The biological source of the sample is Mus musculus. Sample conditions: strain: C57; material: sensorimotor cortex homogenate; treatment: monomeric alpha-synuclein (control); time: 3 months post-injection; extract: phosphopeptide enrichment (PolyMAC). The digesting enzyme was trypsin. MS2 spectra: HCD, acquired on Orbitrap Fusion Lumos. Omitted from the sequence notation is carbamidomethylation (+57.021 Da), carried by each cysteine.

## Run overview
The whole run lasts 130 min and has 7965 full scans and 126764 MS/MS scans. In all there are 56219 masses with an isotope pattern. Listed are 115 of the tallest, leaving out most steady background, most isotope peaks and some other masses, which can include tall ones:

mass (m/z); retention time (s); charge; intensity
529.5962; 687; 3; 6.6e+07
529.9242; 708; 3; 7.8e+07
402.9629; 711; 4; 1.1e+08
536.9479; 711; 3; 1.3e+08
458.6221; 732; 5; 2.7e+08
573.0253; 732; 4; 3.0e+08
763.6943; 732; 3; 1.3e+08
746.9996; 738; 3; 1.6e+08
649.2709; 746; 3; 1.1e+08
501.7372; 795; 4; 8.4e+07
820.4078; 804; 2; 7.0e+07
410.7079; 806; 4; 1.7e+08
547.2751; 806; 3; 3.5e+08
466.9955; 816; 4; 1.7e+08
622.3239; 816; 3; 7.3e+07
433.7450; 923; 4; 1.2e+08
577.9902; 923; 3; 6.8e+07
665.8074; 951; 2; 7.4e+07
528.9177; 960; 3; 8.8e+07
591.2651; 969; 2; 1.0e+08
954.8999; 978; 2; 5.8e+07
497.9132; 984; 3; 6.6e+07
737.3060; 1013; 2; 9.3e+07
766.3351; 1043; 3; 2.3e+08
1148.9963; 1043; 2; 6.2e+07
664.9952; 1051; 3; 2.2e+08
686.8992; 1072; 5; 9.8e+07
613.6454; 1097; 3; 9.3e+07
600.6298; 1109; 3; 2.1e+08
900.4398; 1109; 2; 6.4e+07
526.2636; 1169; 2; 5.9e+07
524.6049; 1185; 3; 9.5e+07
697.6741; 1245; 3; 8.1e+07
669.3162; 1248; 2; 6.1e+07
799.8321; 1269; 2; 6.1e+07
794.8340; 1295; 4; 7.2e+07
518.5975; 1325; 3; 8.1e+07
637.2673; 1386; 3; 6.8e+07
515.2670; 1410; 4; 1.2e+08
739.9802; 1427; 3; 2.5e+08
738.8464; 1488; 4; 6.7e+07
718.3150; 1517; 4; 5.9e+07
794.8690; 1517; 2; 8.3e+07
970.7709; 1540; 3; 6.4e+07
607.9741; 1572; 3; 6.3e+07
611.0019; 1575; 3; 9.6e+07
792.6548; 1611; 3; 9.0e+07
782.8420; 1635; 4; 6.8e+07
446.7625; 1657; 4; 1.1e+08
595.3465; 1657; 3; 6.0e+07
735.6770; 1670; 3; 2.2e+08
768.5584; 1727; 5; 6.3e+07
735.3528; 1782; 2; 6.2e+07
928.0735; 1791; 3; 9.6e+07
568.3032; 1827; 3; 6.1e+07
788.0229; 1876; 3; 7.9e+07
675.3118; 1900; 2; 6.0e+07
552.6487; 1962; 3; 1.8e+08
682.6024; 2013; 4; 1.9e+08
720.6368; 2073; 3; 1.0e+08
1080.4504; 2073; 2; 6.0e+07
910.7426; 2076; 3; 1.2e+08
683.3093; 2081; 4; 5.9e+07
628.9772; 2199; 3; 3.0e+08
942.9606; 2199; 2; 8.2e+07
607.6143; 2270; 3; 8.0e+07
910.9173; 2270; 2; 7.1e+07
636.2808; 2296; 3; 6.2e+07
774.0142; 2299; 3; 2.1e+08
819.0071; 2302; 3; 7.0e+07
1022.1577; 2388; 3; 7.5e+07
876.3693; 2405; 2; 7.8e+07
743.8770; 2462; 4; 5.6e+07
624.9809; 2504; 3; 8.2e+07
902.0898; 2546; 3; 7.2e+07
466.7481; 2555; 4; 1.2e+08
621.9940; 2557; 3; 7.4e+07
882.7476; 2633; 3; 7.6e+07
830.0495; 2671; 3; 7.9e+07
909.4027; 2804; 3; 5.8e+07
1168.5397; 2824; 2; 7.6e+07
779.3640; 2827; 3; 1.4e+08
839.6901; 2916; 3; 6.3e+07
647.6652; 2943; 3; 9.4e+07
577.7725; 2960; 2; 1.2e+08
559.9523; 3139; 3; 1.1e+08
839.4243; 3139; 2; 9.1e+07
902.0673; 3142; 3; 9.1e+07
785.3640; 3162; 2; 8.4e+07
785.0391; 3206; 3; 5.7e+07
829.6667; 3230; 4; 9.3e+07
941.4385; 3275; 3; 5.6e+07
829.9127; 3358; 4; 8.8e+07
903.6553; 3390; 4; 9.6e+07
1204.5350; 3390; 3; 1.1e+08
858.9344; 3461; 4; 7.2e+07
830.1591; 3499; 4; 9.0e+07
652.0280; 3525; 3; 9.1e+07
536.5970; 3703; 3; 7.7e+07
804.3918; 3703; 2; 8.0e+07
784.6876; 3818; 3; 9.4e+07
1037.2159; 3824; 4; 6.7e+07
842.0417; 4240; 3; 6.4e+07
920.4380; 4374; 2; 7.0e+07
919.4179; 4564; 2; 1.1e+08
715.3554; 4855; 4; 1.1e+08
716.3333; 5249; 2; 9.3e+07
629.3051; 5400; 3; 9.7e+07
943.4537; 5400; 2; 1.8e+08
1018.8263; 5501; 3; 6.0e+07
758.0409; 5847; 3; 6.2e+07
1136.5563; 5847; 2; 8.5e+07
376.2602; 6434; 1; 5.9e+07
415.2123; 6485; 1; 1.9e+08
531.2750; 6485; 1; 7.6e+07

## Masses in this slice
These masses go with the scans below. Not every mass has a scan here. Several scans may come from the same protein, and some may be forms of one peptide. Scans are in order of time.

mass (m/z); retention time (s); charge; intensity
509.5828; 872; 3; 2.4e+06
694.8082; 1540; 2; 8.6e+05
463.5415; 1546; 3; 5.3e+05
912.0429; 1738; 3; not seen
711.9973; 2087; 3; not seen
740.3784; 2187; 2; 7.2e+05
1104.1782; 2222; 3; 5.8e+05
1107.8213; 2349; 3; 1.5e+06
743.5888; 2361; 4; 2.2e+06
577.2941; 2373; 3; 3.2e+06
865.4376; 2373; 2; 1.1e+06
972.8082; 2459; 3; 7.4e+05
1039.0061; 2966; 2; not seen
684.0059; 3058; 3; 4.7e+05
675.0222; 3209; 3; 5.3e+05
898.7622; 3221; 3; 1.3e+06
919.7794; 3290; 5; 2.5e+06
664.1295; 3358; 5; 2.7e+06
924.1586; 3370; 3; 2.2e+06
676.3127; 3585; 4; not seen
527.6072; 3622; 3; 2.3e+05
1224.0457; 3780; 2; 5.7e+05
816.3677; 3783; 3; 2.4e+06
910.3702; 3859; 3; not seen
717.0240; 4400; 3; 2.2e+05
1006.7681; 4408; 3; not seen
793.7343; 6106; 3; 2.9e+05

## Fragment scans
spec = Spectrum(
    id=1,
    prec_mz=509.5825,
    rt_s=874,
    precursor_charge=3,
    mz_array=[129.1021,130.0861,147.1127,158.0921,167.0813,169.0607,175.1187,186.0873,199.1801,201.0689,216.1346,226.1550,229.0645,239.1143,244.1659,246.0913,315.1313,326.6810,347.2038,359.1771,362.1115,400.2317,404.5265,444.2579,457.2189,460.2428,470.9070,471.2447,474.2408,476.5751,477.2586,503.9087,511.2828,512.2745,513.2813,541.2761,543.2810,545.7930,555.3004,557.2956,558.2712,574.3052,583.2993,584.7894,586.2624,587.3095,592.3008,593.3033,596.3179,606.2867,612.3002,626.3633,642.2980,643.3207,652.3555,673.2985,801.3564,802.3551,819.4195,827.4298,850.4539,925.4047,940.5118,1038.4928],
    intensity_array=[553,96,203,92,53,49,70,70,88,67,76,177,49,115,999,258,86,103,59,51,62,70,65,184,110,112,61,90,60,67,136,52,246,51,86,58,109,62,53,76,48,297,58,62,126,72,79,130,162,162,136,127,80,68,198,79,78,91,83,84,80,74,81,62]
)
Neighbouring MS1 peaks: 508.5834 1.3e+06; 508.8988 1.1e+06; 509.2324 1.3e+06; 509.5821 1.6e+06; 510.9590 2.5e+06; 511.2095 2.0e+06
Top hit: MNLSKS(ph)PTKTDPK - 90%
Ion assignments: [(244.17, "y2"), (129.10, "y1-H2O"), (574.31, "b5"), (246.09, "b2"), (147.11, "y1"), (226.16, "y2-H2O"), (593.30, "b11-H3PO4++"), (460.24, "y4"), (543.28, "int PTKTD"), (130.09, "y1-NH3"), (642.30, "b11++"), (643.32, "b6-H3PO4"), (584.79, "y10++"), (541.28, "y9++"), (503.91, "precursor-NH3+++"), (359.18, "b3"), (229.06, "b2-NH3")]

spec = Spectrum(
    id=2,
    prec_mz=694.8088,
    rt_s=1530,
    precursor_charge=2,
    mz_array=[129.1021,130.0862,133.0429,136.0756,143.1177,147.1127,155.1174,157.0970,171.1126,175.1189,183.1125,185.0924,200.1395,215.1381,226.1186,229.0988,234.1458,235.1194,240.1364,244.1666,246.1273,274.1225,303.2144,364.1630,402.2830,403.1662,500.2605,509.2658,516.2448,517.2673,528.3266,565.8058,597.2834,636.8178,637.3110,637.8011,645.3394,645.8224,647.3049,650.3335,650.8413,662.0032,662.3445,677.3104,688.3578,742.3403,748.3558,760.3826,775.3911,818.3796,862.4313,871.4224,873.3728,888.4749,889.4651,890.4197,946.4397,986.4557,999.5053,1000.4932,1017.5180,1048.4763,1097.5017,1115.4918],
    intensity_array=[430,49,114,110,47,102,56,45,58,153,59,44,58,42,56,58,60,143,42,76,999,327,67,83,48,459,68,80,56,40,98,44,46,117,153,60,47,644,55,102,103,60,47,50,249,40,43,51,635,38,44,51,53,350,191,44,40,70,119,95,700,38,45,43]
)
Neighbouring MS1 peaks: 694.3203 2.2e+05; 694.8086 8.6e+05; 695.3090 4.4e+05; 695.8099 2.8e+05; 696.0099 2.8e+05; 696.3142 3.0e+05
Top hit: CIELSCGS(ph)VRK - 98%
Ion assignments: [(246.13, "a2"), (1017.52, "y9-H3PO4"), (645.82, "precursor-H3PO4++"), (775.39, "y7-H3PO4"), (403.17, "b3"), (129.10, "y1-H2O"), (888.47, "y8-H3PO4"), (274.12, "b2"), (688.36, "y6-H3PO4"), (133.04, "a1"), (147.11, "y1"), (528.33, "y5-H3PO4"), (509.27, "y9-H3PO4++"), (986.46, "y8"), (303.21, "y2"), (516.24, "b4"), (873.37, "y7"), (130.09, "y1-NH3"), (402.28, "y3"), (565.81, "y10-H3PO4++"), (1115.49, "y9")]

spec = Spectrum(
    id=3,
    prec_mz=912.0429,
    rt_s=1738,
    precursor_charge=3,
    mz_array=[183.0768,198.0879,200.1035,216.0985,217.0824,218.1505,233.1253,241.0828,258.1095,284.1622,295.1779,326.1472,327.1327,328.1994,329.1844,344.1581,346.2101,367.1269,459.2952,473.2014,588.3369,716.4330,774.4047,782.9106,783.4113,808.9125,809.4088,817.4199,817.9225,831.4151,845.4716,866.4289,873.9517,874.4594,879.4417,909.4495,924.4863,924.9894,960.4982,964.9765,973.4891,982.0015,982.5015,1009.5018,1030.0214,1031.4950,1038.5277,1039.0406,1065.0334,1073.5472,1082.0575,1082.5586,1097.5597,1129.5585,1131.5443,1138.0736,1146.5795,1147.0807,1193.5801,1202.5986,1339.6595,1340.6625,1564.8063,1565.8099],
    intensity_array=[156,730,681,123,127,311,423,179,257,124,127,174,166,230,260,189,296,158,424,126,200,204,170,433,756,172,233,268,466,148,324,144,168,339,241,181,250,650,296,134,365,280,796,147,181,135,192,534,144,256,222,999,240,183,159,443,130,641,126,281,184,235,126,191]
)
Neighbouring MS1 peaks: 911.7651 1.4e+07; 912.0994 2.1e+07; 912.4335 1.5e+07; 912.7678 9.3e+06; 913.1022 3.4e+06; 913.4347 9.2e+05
Top hit: not identified

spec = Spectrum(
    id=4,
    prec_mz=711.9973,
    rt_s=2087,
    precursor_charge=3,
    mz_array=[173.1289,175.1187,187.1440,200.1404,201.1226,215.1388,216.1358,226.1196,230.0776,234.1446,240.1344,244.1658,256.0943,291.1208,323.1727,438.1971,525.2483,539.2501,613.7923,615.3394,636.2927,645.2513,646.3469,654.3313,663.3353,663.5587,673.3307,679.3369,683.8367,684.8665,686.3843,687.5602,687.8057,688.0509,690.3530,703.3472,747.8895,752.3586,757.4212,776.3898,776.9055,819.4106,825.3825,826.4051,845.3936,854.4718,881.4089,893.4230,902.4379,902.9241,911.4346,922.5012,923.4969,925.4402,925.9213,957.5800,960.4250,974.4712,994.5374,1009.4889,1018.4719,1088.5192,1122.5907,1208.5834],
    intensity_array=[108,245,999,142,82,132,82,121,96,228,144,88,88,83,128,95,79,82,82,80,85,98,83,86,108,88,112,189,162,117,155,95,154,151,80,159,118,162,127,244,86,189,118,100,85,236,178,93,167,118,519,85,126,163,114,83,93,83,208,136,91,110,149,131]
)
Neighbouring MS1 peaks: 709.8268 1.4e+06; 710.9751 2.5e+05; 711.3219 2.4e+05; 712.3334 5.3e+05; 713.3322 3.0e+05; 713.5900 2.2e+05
Top hit: TIS(ph)DGTISAAKQESGKMDSK - 80%; TISDGT(ph)ISAAKQESGKMDSK - 5%
Ion assignments, taking the likeliest candidate: [(187.14, "a2"), (911.43, "y18-H3PO4++"), (234.14, "y2"), (819.41, "y16++"), (679.34, "precursor-H3PO4+++"), (881.41, "y8"), (752.36, "y7"), (683.84, "y13++"), (215.14, "b2"), (1208.58, "y11"), (960.43, "y18++"), (216.14, "y2-H2O")]

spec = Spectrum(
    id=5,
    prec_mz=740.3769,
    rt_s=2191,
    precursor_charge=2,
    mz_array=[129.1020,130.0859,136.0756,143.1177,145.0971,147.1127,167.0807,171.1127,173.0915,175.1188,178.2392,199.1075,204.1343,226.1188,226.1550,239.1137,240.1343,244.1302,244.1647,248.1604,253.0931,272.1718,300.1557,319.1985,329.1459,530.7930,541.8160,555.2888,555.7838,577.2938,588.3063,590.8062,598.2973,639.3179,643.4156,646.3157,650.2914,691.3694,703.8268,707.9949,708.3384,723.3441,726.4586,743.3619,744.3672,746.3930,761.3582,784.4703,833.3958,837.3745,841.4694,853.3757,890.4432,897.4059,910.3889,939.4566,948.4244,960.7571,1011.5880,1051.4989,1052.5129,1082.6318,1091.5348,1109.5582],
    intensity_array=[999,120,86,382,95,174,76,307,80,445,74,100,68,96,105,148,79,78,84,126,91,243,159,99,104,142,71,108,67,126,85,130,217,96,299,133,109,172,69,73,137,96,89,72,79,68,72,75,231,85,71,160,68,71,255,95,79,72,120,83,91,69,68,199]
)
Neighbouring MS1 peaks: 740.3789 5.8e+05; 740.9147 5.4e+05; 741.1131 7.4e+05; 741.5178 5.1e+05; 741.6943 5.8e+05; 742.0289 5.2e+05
Top hit: GLEAGLDT(ph)PKVATK - 99%
Ion assignments: [(129.10, "y1-H2O"), (143.12, "a2"), (171.11, "b2"), (643.42, "y6"), (1109.56, "y10"), (147.11, "y1"), (300.16, "b3"), (646.32, "y12-H2O++"), (590.81, "y11++"), (248.16, "y2"), (130.09, "y1-NH3"), (1011.59, "y10-H3PO4"), (555.29, "y10++"), (319.20, "y3"), (939.46, "y8"), (726.46, "y7-H3PO4"), (541.82, "y11-H3PO4++"), (841.47, "y8-H3PO4"), (1082.63, "y11-H3PO4")]

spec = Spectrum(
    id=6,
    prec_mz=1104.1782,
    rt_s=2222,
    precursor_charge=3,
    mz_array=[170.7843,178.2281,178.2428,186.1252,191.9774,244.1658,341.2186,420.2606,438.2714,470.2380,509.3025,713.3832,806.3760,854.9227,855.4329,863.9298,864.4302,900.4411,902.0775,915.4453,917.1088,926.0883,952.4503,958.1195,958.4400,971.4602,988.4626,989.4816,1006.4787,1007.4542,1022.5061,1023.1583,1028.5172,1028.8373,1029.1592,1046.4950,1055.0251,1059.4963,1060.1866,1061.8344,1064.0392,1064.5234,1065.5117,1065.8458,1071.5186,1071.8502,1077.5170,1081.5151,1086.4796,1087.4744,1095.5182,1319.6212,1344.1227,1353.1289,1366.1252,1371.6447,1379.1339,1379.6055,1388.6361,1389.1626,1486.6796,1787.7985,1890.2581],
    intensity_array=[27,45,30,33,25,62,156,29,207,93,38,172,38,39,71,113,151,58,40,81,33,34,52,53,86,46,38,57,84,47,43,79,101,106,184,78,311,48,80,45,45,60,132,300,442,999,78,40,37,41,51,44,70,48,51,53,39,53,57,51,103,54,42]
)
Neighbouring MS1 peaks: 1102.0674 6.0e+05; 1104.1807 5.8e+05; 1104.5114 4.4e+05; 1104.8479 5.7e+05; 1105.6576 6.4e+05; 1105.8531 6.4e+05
Top hit: ESPRPPAAAEAPAGS(ph)DGEDGGRRDFVEAPPPK - 70%; ES(ph)PRPPAAAEAPAGSDGEDGGRRDFVEAPPPK - 20%
Ion assignments, taking the likeliest candidate: [(1071.85, "precursor-H3PO4+++ isotope"), (1071.52, "precursor-H3PO4+++"), (438.27, "y4"), (713.38, "y13++"), (341.22, "y3"), (864.43, "y16++ isotope"), (863.93, "y16++"), (470.24, "b4"), (244.17, "y2"), (1787.80, "b19-H3PO4"), (854.92, "y16-H2O++"), (420.26, "y4-H2O")]

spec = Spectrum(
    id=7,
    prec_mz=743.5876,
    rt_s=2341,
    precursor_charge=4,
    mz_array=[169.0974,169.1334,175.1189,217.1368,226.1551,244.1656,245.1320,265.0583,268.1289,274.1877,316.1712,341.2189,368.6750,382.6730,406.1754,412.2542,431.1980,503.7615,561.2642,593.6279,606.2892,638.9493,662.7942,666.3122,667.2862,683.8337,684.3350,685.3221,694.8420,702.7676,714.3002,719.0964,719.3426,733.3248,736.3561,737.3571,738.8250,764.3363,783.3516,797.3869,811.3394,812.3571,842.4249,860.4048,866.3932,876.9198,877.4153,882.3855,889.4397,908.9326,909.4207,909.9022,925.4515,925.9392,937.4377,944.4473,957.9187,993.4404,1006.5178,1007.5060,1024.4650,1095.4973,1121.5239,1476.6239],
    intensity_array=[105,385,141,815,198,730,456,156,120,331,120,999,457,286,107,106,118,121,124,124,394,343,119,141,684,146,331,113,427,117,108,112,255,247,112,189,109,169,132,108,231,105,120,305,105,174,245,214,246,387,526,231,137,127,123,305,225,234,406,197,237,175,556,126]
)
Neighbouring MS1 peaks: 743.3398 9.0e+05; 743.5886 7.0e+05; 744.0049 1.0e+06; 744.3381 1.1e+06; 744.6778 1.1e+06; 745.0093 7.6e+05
Top hit: YRDYS(ph)PPYAPSHQQYSSSHNAPLPK with an M+1 precursor - 40%
Ion assignments: [(244.17, "y2"), (667.29, "b5-H3PO4"), (382.67, "b6-H3PO4++"), (889.44, "y16++"), (1024.47, "b8-H3PO4"), (226.16, "y2-H2O"), (1095.50, "b9-H3PO4"), (764.34, "b6-H3PO4"), (431.20, "b7-H3PO4++"), (738.83, "precursor-H2O++++"), (797.39, "y14++")]

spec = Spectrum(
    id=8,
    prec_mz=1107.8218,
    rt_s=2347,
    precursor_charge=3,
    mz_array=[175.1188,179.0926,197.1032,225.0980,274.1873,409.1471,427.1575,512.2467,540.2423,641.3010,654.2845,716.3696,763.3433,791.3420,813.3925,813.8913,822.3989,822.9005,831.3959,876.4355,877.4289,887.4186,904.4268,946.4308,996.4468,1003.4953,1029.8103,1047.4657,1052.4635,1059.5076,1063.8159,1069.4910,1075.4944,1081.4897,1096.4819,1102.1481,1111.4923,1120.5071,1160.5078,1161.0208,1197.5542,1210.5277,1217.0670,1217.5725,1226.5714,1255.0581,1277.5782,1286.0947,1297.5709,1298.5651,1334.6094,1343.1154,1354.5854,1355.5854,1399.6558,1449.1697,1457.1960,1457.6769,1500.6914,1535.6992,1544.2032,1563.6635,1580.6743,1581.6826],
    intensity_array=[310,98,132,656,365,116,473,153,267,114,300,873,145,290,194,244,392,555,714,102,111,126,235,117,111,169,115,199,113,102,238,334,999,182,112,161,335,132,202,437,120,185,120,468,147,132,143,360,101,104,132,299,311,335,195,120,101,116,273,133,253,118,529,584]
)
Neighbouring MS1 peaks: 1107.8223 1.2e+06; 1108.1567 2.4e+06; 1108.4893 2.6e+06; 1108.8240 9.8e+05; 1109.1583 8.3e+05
Top hit: HSSDINHLVTQGRES(ph)PEGSYTDDANQEVR - 80%; HSSDINHLVT(ph)QGRESPEGSYTDDANQEVR - 15%
Ion assignments, taking the likeliest candidate: [(716.37, "y6"), (831.40, "y7"), (225.10, "b2"), (1581.68, "y14 isotope"), (822.90, "b15-H3PO4++ isotope"), (1580.67, "y14"), (427.16, "b4"), (822.40, "b15-H3PO4++"), (274.19, "y2"), (1355.59, "y12 isotope"), (1354.59, "y12"), (175.12, "y1"), (654.28, "b6"), (791.34, "b7"), (540.24, "b5"), (904.43, "b8"), (1047.47, "y9"), (813.39, "y7-H2O"), (1210.53, "y10"), (1003.50, "b9"), (1102.15, "precursor-NH3+++"), (512.25, "a5"), (763.34, "a7"), (197.10, "a2"), (1217.07, "y22-H3PO4++"), (1563.66, "y14-NH3"), (946.43, "y8"), (409.15, "b4-H2O"), (996.45, "y18-H3PO4++"), (1298.57, "y11 isotope"), (876.44, "a8"), (1297.57, "y11")]

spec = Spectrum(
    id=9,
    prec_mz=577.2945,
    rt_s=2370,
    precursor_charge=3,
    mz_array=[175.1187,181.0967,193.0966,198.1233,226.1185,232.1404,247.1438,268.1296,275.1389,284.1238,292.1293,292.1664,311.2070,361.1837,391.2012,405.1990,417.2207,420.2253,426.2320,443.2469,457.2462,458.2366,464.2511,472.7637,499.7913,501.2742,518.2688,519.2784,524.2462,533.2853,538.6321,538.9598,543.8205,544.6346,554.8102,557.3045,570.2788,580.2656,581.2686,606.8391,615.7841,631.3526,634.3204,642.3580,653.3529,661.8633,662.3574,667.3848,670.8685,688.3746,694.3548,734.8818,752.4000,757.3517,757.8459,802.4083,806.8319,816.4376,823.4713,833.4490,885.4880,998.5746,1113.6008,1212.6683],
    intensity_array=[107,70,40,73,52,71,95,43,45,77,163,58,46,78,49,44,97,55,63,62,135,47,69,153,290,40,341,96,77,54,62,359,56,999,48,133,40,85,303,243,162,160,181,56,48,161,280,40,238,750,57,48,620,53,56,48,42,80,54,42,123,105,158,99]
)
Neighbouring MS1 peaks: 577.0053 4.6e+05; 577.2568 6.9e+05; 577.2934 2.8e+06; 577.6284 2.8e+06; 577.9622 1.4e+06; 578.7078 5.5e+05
Top hit: KYQVDLS(ph)KGLTNQR - 99%
Ion assignments: [(544.63, "precursor-H3PO4+++"), (688.37, "y6"), (752.40, "y13-H3PO4++"), (518.27, "y4"), (499.79, "y9-H3PO4++"), (606.84, "y11-H3PO4++"), (670.87, "y12-H3PO4++"), (634.32, "b5"), (292.13, "int YQ"), (631.35, "y5"), (1113.60, "y10-H3PO4"), (472.76, "b8-H3PO4++"), (557.30, "y10-H3PO4++"), (885.49, "y8-H3PO4"), (175.12, "y1"), (998.57, "y9-H3PO4"), (1212.67, "y11-H3PO4"), (417.22, "y3"), (443.25, "y8-H3PO4++"), (292.17, "b2"), (420.23, "b3"), (391.20, "int YQV"), (275.14, "b2-NH3")]

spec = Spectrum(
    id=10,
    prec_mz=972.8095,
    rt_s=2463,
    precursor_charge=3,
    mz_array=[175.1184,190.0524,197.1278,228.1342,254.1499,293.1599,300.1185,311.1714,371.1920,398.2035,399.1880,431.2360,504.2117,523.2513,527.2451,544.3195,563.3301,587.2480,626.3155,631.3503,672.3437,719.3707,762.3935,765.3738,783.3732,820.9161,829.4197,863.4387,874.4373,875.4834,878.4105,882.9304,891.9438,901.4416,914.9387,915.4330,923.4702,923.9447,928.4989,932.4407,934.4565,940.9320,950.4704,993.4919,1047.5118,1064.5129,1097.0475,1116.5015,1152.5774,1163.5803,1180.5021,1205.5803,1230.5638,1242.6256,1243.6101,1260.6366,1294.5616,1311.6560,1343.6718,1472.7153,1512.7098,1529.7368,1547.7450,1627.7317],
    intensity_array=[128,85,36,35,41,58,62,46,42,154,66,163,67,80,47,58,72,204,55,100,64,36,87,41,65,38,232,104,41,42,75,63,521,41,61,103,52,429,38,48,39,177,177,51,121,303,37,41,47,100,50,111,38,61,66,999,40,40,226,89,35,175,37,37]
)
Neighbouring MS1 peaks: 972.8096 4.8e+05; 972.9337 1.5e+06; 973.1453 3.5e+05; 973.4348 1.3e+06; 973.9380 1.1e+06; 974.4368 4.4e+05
Top hit: VPSDVQVVQYQELKPDHSHS(ph)PYKR - 75%; VPSDVQVVQYQELKPDHS(ph)HSPYKR - 15%
Ion assignments, taking the likeliest candidate: [(175.12, "y1"), (1047.51, "y17-H3PO4++"), (1205.58, "y10-H3PO4"), (563.33, "y4"), (1243.61, "b11"), (399.19, "b4"), (626.32, "b6"), (993.49, "y8-H3PO4"), (371.19, "a4"), (1311.66, "y22-H3PO4++"), (1097.05, "y18-H3PO4++"), (197.13, "b2")]

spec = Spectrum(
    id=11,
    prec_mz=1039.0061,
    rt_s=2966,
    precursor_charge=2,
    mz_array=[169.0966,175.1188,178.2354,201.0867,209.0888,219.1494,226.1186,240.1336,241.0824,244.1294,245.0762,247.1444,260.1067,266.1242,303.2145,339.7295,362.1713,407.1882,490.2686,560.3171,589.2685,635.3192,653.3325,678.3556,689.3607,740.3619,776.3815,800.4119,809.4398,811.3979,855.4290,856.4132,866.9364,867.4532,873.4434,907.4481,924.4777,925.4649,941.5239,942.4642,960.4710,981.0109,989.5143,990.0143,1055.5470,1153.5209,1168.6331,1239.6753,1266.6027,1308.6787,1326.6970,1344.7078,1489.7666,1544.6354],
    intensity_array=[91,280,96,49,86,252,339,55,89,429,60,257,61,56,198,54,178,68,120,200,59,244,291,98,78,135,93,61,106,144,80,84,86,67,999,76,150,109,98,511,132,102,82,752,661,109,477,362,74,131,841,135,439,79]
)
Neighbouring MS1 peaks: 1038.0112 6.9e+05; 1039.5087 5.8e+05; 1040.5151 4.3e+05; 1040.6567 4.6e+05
Top hit: FVDKYSALLS(ph)PSEQEKR - 99%
Ion assignments: [(873.44, "y7"), (1326.70, "y12-H3PO4"), (990.01, "precursor-H3PO4++"), (1055.55, "y9-H3PO4"), (942.46, "y8-H3PO4"), (1168.63, "y10-H3PO4"), (1489.77, "y13-H3PO4"), (244.13, "int DK"), (1239.68, "y11-H3PO4"), (653.33, "b5"), (175.12, "y1"), (247.14, "b2"), (219.15, "a2"), (635.32, "b5-H2O"), (560.32, "y4"), (303.21, "y2"), (362.17, "b3"), (924.48, "b8"), (811.40, "b7"), (740.36, "b6"), (490.27, "b4"), (1153.52, "y9"), (809.44, "y14-H3PO4++"), (776.38, "y6"), (866.94, "y15-H3PO4++"), (856.41, "y7-NH3"), (855.43, "y7-H2O"), (689.36, "y5"), (907.45, "b8-NH3"), (1266.60, "y10")]

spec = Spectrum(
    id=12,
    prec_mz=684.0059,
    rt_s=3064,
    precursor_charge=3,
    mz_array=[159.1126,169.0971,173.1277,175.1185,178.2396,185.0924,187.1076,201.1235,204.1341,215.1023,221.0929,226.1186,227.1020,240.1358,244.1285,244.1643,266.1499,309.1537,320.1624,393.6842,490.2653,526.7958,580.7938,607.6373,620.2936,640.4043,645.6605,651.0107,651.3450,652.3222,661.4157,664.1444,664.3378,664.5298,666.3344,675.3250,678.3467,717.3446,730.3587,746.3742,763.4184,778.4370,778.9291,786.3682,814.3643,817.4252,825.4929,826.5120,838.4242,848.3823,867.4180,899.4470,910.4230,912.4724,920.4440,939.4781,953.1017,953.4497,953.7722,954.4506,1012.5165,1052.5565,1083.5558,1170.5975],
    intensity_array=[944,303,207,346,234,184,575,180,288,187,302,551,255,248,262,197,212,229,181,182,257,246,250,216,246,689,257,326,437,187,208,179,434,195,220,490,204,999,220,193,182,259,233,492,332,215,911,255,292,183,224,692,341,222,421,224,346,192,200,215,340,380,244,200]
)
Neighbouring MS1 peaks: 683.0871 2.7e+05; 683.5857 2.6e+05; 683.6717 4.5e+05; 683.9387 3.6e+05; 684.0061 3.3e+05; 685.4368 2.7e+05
Top hit: KFVDKYSALLS(ph)PSEQEK with an M+1 precursor - 99%
Ion assignments: [(717.34, "y6"), (899.45, "y8-H3PO4"), (786.37, "y7-H3PO4"), (651.35, "precursor-H3PO4+++ isotope"), (1052.56, "b9"), (1012.52, "y9-H3PO4"), (651.01, "precursor-H3PO4+++"), (838.42, "b15-H3PO4++"), (490.27, "b4"), (620.29, "y5"), (526.80, "b9++"), (1083.56, "y10-H3PO4"), (939.48, "b8"), (1170.60, "y11-H3PO4"), (393.68, "y7-H3PO4++"), (763.42, "b6-H2O")]

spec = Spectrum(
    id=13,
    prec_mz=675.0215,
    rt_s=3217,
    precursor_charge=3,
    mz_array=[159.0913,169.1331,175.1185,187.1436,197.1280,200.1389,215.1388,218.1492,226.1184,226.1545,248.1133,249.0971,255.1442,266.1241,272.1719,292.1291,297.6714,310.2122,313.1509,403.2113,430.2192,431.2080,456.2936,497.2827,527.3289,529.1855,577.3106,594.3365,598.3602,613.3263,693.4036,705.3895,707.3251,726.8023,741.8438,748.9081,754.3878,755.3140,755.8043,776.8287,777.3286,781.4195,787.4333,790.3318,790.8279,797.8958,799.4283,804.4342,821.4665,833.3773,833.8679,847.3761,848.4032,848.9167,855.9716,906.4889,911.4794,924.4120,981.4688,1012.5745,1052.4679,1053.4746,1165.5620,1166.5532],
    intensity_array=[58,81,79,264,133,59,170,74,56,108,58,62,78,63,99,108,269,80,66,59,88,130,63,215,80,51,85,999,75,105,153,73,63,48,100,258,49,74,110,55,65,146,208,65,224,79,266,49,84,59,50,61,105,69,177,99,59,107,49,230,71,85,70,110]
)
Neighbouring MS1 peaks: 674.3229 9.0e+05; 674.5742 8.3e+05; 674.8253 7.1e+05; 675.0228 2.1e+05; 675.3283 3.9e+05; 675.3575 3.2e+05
Top hit: LTLTSS(ph)QSLPKPSSQGLAK - 50%; LTLTSSQS(ph)LPKPSSQGLAK - 40%
Ion assignments, taking the likeliest candidate: [(799.43, "y16-H3PO4++"), (187.14, "a2"), (748.91, "y15-H3PO4++"), (1012.57, "y10"), (787.43, "y8"), (855.97, "y17-H3PO4++"), (215.14, "b2"), (197.13, "b2-H2O"), (848.40, "y16++"), (906.49, "y18-H3PO4++"), (310.21, "b3-H2O"), (797.90, "y15++"), (218.15, "y2"), (705.39, "b14-H3PO4++"), (200.14, "y2-H2O"), (754.39, "b14++")]

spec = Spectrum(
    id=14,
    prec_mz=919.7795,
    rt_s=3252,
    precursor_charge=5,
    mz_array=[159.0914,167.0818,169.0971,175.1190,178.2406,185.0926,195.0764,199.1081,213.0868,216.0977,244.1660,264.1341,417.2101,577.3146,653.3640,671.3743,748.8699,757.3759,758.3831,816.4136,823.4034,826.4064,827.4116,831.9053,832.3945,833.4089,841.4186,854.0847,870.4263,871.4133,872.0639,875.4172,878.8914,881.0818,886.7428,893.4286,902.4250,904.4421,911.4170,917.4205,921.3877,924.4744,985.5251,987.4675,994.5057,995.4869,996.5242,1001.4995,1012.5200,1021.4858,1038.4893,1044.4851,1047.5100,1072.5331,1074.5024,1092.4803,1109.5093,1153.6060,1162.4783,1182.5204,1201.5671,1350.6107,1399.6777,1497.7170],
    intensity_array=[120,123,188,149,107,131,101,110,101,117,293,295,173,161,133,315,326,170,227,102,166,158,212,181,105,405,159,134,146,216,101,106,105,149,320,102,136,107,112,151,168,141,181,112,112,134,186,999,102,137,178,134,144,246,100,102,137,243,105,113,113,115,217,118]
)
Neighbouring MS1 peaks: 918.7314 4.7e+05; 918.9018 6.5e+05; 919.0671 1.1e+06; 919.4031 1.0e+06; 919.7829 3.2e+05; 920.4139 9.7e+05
Top hit: unknown

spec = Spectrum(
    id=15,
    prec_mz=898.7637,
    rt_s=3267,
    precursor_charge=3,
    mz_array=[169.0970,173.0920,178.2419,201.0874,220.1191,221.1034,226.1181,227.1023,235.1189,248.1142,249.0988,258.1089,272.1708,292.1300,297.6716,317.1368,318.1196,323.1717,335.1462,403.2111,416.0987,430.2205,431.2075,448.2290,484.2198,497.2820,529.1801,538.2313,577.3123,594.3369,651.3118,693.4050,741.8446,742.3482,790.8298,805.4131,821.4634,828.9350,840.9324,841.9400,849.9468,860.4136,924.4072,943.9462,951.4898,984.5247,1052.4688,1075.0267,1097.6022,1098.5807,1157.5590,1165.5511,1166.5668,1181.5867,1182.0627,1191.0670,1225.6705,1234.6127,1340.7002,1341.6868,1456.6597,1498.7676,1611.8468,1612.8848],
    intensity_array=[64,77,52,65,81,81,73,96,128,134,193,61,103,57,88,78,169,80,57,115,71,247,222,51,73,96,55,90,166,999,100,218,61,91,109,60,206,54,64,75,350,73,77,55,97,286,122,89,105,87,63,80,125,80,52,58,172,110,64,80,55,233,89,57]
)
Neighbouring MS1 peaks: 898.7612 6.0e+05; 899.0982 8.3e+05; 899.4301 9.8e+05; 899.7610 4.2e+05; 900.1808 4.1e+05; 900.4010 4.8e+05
Top hit: QHS(ph)LPSSEHLGTDGALYQVPPQPR - 95%
Ion assignments: [(594.34, "y5"), (984.52, "y8"), (1498.77, "y14"), (693.41, "y6"), (821.46, "y7"), (249.10, "b2-NH3"), (1225.67, "y11"), (577.31, "y5-NH3"), (248.11, "b2-H2O"), (1234.61, "y23-H3PO4++"), (790.83, "b15-NH3++"), (1097.60, "y9"), (272.17, "y2"), (651.31, "int PSSEHL"), (497.28, "y4"), (1075.03, "y20++"), (1611.85, "y15"), (297.67, "y5++"), (323.17, "int PPQ"), (226.12, "int PQ"), (416.10, "b3-NH3"), (1340.70, "y12"), (292.13, "int YQ"), (335.15, "b3-H3PO4"), (529.18, "b4-NH3"), (448.23, "b4-H3PO4")]

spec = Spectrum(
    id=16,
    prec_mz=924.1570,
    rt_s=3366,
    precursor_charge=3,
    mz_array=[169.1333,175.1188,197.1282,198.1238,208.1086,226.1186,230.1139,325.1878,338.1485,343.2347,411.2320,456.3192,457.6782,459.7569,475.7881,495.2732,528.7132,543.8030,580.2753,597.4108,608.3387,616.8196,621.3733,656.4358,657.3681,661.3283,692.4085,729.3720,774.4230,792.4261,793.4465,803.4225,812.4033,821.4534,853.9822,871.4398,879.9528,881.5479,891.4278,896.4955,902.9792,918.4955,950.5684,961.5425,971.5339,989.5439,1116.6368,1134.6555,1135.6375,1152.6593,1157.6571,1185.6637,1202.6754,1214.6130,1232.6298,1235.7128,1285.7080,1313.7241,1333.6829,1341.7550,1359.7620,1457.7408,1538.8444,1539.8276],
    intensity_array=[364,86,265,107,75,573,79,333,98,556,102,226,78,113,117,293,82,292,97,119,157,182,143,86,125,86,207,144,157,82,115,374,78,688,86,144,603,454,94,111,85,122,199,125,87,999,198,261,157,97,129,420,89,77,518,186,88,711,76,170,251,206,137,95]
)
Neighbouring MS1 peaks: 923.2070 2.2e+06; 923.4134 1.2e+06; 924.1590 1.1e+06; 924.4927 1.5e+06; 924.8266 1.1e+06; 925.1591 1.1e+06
Top hit: KLLEHAEPAPVQPQPSS(ph)PQTVLPVK - 98%
Ion assignments: [(989.54, "b9"), (1313.72, "b12"), (821.45, "b7"), (226.12, "int QP"), (343.23, "y3"), (1232.63, "y11"), (881.55, "y8"), (1185.66, "b11"), (169.13, "b3-H2O++"), (325.19, "int PVQ"), (495.27, "b9++"), (543.80, "b10++"), (197.13, "int PV"), (1134.66, "y11-H3PO4"), (1359.76, "y13-H3PO4"), (456.32, "y4"), (692.41, "b6"), (1457.74, "y13"), (950.57, "y9-H3PO4"), (616.82, "y11++"), (729.37, "y13++"), (621.37, "b5"), (1538.84, "b14"), (657.37, "b12++"), (961.54, "a9"), (475.79, "y9-H3PO4++"), (459.76, "b8++"), (198.12, "int QP-CO"), (411.23, "b7++"), (338.15, "int EHA"), (971.53, "b9-H2O"), (656.44, "y6"), (230.11, "int QT"), (1214.61, "b22++")]

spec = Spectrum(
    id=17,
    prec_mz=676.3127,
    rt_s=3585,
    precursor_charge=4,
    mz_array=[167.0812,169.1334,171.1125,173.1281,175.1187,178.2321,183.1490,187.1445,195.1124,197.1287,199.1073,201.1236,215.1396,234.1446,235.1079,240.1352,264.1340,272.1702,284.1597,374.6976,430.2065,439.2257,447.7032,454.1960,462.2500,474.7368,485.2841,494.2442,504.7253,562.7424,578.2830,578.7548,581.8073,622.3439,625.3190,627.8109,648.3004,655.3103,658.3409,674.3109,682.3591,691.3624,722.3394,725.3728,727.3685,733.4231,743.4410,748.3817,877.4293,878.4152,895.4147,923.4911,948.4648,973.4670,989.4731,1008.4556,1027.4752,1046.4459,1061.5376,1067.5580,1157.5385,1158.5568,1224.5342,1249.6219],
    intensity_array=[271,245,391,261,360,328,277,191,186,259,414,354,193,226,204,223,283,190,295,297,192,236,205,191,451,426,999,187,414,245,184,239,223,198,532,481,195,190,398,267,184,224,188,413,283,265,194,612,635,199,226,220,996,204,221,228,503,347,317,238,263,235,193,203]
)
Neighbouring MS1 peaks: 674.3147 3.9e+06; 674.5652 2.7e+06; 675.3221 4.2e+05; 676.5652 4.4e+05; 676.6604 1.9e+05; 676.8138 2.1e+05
Top hit: TPSELHNDNFSLSTIAEGS(ph)HPNVR - 99%
Ion assignments: [(485.28, "y4"), (948.46, "y9-H3PO4"), (877.43, "y8-H3PO4"), (748.38, "y7-H3PO4"), (625.32, "y12-H3PO4++"), (474.74, "y9-H3PO4++"), (504.73, "b9++"), (199.11, "b2"), (725.37, "y14-H3PO4++"), (171.11, "a2"), (175.12, "y1"), (201.12, "int SL"), (1046.45, "y9"), (374.70, "y7-H3PO4++"), (674.31, "y12++"), (173.13, "int SL-CO"), (197.13, "int TI-H2O"), (439.23, "y8-H3PO4++"), (1008.46, "b9"), (691.36, "y6-H3PO4"), (581.81, "y11-H3PO4++"), (447.70, "b8++"), (235.11, "int FS"), (1249.62, "y12-H3PO4"), (622.34, "y5"), (1224.53, "b11-H2O"), (215.14, "int TI"), (187.14, "int TI-CO"), (722.34, "y13-NH3++")]

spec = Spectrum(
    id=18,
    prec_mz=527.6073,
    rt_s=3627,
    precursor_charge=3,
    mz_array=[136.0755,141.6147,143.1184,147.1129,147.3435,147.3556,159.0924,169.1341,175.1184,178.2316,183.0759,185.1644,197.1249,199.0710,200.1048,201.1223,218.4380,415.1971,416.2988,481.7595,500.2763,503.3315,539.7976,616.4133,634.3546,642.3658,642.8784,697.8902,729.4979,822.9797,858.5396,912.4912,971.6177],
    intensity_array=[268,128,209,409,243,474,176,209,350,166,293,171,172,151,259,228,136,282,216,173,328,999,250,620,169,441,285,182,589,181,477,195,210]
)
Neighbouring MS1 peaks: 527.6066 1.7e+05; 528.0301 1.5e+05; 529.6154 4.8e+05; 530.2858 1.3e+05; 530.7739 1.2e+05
Top hit: AQS(ph)ENLELLSLKR - 99%
Ion assignments: [(503.33, "y4"), (616.41, "y5"), (729.50, "y6"), (858.54, "y7"), (642.37, "y11-H3PO4++"), (175.12, "y1"), (183.08, "b2-NH3"), (200.10, "b2"), (201.12, "int LS"), (416.30, "y3"), (971.62, "y8")]

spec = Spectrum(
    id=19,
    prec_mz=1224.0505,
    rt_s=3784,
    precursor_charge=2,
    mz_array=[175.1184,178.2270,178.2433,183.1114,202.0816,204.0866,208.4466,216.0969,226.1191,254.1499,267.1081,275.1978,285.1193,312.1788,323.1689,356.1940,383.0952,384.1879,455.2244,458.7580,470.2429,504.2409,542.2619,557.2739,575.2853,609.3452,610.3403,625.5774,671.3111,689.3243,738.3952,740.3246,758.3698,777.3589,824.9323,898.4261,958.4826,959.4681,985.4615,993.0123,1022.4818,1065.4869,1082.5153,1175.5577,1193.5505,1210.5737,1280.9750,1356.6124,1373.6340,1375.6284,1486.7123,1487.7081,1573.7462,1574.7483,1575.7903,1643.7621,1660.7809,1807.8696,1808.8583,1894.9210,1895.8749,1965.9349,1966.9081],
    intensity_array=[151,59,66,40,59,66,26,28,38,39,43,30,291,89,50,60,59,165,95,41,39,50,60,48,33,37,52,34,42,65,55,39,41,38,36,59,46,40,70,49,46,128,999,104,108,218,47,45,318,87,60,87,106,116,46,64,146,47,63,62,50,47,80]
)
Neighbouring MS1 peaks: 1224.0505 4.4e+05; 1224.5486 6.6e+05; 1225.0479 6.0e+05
Top hit: SNT(ph)VASFSSLYQPSCQGQLHR - 95%
Ion assignments: [(1082.52, "y9"), (1373.63, "y11"), (285.12, "b3-H3PO4"), (1210.57, "y10"), (384.19, "b4-H3PO4"), (175.12, "y1"), (1660.78, "y14"), (1065.49, "y9-NH3"), (1574.75, "y13 isotope"), (1193.55, "y10-NH3"), (1573.75, "y13"), (455.22, "b5-H3PO4"), (312.18, "y2"), (1487.71, "y12 isotope"), (985.46, "y8"), (689.32, "b7-H3PO4"), (1643.76, "y14-NH3"), (1808.86, "y15 isotope"), (1486.71, "y12"), (542.26, "b6-H3PO4"), (898.43, "y7"), (202.08, "b2"), (383.10, "b3"), (738.40, "y6"), (610.34, "y5"), (1965.93, "y17"), (1807.87, "y15"), (1356.61, "y11-NH3"), (226.12, "int QP")]

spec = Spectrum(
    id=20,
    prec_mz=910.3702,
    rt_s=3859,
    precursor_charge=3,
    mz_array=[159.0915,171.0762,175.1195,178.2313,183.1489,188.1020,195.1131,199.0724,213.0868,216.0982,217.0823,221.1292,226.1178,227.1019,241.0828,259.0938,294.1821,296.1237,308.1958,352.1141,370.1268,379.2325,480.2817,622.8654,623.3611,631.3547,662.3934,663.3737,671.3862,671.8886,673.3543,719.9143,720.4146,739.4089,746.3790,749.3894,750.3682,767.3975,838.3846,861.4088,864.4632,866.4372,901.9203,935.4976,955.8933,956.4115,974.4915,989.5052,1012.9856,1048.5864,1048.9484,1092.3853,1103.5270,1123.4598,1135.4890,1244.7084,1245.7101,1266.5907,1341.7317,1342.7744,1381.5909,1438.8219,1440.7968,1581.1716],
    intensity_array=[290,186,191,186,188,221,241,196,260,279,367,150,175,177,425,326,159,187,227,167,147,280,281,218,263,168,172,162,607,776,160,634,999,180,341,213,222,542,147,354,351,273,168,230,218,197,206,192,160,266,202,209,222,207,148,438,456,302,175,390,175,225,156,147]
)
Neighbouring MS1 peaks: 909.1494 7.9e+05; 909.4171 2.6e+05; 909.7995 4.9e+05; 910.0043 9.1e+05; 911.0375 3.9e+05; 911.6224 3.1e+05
Top hit: NTFTAWSEEDS(ph)DYEIDDRDVNK - 45%; NTFTAWS(ph)EEDSDYEIDDRDVNK - 40%
Ion assignments, taking the likeliest candidate: [(861.41, "y7"), (746.38, "y6"), (1266.59, "y10"), (159.09, "W immonium"), (216.10, "b2"), (1103.53, "y9"), (188.10, "a2"), (955.89, "y16-H3PO4++"), (974.49, "y8"), (1048.95, "y17-H3PO4++"), (199.07, "b2-NH3"), (631.35, "y5")]

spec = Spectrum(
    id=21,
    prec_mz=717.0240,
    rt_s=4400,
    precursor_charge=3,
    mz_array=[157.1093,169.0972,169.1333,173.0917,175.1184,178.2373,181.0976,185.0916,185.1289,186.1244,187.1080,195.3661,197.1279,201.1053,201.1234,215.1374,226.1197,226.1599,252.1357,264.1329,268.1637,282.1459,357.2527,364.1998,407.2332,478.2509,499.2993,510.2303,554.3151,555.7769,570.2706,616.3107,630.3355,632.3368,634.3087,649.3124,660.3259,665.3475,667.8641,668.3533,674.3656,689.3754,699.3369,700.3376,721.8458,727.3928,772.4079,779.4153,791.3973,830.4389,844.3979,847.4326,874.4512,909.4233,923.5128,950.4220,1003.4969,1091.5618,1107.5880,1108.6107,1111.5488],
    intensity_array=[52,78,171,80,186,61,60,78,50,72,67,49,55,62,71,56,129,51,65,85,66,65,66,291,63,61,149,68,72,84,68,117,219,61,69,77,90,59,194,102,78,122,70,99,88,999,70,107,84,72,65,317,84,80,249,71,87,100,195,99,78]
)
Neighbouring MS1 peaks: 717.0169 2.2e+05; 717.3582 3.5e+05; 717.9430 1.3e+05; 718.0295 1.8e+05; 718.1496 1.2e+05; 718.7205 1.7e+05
Top hit: ASGPLS(ph)PPTGPPSPVPMGPAVR - 55%; ASGPLSPPT(ph)GPPSPVPMGPAVR - 20%; AS(ph)GPLSPPTGPPSPVPMGPAVR - 10%; ASGPLSPPTGPPS(ph)PVPMGPAVR - 5%
Ion assignments, taking the likeliest candidate: [(727.39, "y7"), (847.43, "b10-H3PO4"), (364.20, "y7++"), (923.51, "y9"), (630.34, "y6"), (1107.59, "y11"), (175.12, "y1"), (499.30, "y5"), (226.12, "int GPA"), (264.13, "int PPS-H2O"), (268.16, "int GPL"), (252.14, "int GPP"), (282.15, "int PPS"), (157.11, "y1-H2O")]

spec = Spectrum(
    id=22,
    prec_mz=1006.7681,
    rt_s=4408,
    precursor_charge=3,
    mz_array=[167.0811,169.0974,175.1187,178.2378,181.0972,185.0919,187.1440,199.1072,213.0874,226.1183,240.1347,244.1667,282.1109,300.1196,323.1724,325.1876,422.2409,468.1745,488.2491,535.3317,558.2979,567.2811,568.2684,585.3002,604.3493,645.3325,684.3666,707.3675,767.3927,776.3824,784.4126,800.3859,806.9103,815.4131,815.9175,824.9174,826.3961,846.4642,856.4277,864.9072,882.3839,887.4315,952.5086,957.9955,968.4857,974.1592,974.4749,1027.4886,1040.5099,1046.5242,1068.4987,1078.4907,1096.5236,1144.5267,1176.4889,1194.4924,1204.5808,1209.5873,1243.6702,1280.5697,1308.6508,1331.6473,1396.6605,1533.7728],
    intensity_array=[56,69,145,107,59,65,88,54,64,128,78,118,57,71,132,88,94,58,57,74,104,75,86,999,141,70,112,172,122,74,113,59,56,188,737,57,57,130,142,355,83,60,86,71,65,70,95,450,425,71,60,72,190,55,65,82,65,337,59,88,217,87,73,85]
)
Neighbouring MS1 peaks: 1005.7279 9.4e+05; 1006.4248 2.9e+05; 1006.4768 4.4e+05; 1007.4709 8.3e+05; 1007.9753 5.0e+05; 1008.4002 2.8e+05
Top hit: TISIDENMEPS(ph)PTGDFYPSPNSPAAGSR with an M+1 precursor - 15%; TISIDENMEPSPTGDFY(ph)PSPNSPAAGSR with an M+1 precursor - 15%; T(ph)ISIDENMEPSPTGDFYPSPNSPAAGSR with an M+1 precursor - 15%; TIS(ph)IDENMEPSPTGDFYPSPNSPAAGSR with an M+1 precursor - 5%
Ion assignments, taking the likeliest candidate: [(1040.51, "y11"), (175.12, "y1"), (856.43, "y9"), (323.17, "y7++"), (558.30, "y6"), (187.14, "a2"), (645.33, "y7")]

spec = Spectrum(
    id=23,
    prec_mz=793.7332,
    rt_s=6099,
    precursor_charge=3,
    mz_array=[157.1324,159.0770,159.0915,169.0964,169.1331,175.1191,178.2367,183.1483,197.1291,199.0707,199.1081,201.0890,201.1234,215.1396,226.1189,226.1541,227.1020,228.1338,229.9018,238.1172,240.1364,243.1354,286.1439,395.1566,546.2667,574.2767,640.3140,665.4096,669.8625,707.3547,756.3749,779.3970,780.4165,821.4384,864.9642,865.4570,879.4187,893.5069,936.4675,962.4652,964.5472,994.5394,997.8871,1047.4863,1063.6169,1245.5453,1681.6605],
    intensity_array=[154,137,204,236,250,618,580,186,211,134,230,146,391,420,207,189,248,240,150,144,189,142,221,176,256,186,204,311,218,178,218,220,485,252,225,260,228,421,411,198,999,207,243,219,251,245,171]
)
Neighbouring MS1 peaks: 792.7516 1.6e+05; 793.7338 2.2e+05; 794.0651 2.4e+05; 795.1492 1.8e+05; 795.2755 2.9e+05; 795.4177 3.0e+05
Top hit: QWPS(ph)PGALDVNAVALDTLLYR - 90%
Ion assignments: [(964.55, "y8"), (175.12, "y1"), (780.42, "y6"), (893.51, "y7"), (665.41, "y5"), (1063.62, "y9"), (1245.55, "b11"), (226.12, "int PGA"), (159.09, "W immonium")]

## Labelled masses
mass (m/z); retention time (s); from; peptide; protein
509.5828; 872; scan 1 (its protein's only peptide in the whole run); MNLSKS(ph)PTKTDPK; Znf326 (rests on one peptide)
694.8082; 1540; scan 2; CIELSCGS(ph)VRK; Atp1a2
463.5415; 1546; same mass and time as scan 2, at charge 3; CIELSCGS(ph)VRK; Atp1a2
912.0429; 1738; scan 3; unknown; -
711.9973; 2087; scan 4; TIS(ph)DGTISAAKQESGKMDSK (site uncertain); Fnbp1l
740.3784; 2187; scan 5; GLEAGLDT(ph)PKVATK; Elfn2
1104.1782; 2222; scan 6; ESPRPPAAAEAPAGS(ph)DGEDGGRRDFVEAPPPK (site uncertain); Larp1
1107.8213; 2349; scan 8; HSSDINHLVTQGRES(ph)PEGSYTDDANQEVR (site uncertain); Fnbp1l
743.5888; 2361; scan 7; YRDYS(ph)PPYAPSHQQYSSSHNAPLPK with an M+1 precursor (only a guess); Zc3h4, if the peptide is right
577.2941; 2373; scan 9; KYQVDLS(ph)KGLTNQR; Atp1a2
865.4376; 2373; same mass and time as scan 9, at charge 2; KYQVDLS(ph)KGLTNQR; Atp1a2
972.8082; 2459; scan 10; VPSDVQVVQYQELKPDHSHS(ph)PYKR (site uncertain); Mctp1
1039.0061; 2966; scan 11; FVDKYSALLS(ph)PSEQEKR; Acap2
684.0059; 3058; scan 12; KFVDKYSALLS(ph)PSEQEK with an M+1 precursor; Acap2
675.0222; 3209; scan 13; LTLTSS(ph)QSLPKPSSQGLAK (site uncertain); Hycc1
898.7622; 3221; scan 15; QHS(ph)LPSSEHLGTDGALYQVPPQPR; Nckipsd
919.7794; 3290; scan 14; unknown; -
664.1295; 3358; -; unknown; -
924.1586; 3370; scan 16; KLLEHAEPAPVQPQPSS(ph)PQTVLPVK; Ube3b
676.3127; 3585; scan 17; TPSELHNDNFSLSTIAEGS(ph)HPNVR; Cspg5
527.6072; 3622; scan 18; AQS(ph)ENLELLSLKR; Hycc1
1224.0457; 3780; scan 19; SNT(ph)VASFSSLYQPSCQGQLHR; Tsc2
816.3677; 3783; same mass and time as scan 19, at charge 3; SNT(ph)VASFSSLYQPSCQGQLHR; Tsc2
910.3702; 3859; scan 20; NTFTAWSEEDS(ph)DYEIDDRDVNK (site uncertain); Larp1
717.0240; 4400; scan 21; ASGPLS(ph)PPTGPPSPVPMGPAVR (site uncertain); Tsc2
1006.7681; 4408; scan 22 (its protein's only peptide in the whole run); TISIDENMEPS(ph)PTGDFYPSPNSPAAGSR with an M+1 precursor (only a guess); Nfib, if the peptide is right (rests on one peptide)
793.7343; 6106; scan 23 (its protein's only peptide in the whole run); QWPS(ph)PGALDVNAVALDTLLYR; Rundc3b (rests on one peptide)

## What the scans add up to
- Scans 2 and 9: 2 peptides of Sodium/potassium-transporting ATPase subunit alpha-2 (Atp1a2, Q6PIE5). These scans cover residues 52-65 and 457-467 of its 1020 residues.
- Scans 4 and 8: 2 peptides of Formin-binding protein 1-like (Fnbp1l, Q8K012). These scans cover residues 293-312 and 487-515 of its 605 residues.
- Scans 6 and 20: 2 peptides of La-related protein 1 (Larp1, Q6ZQ58). These scans cover residues 67-98 and 598-619 of its 1072 residues.
- Scans 11 and 12: 2 peptides of Arf-GAP with coiled-coil, ANK repeat and PH domain-containing protein 2 (Acap2, Q6ZQK5). These scans cover residues 511-528 of its 770 residues.
- Scans 13 and 18: 2 peptides of Hyccin (Hycc1, Q6P9N1). These scans cover residues 413-444 of its 521 residues.
- Scans 19 and 21: 2 peptides of Tuberin (Tsc2, Q61037). These scans cover residues 659-680 and 1268-1288 of its 1814 residues.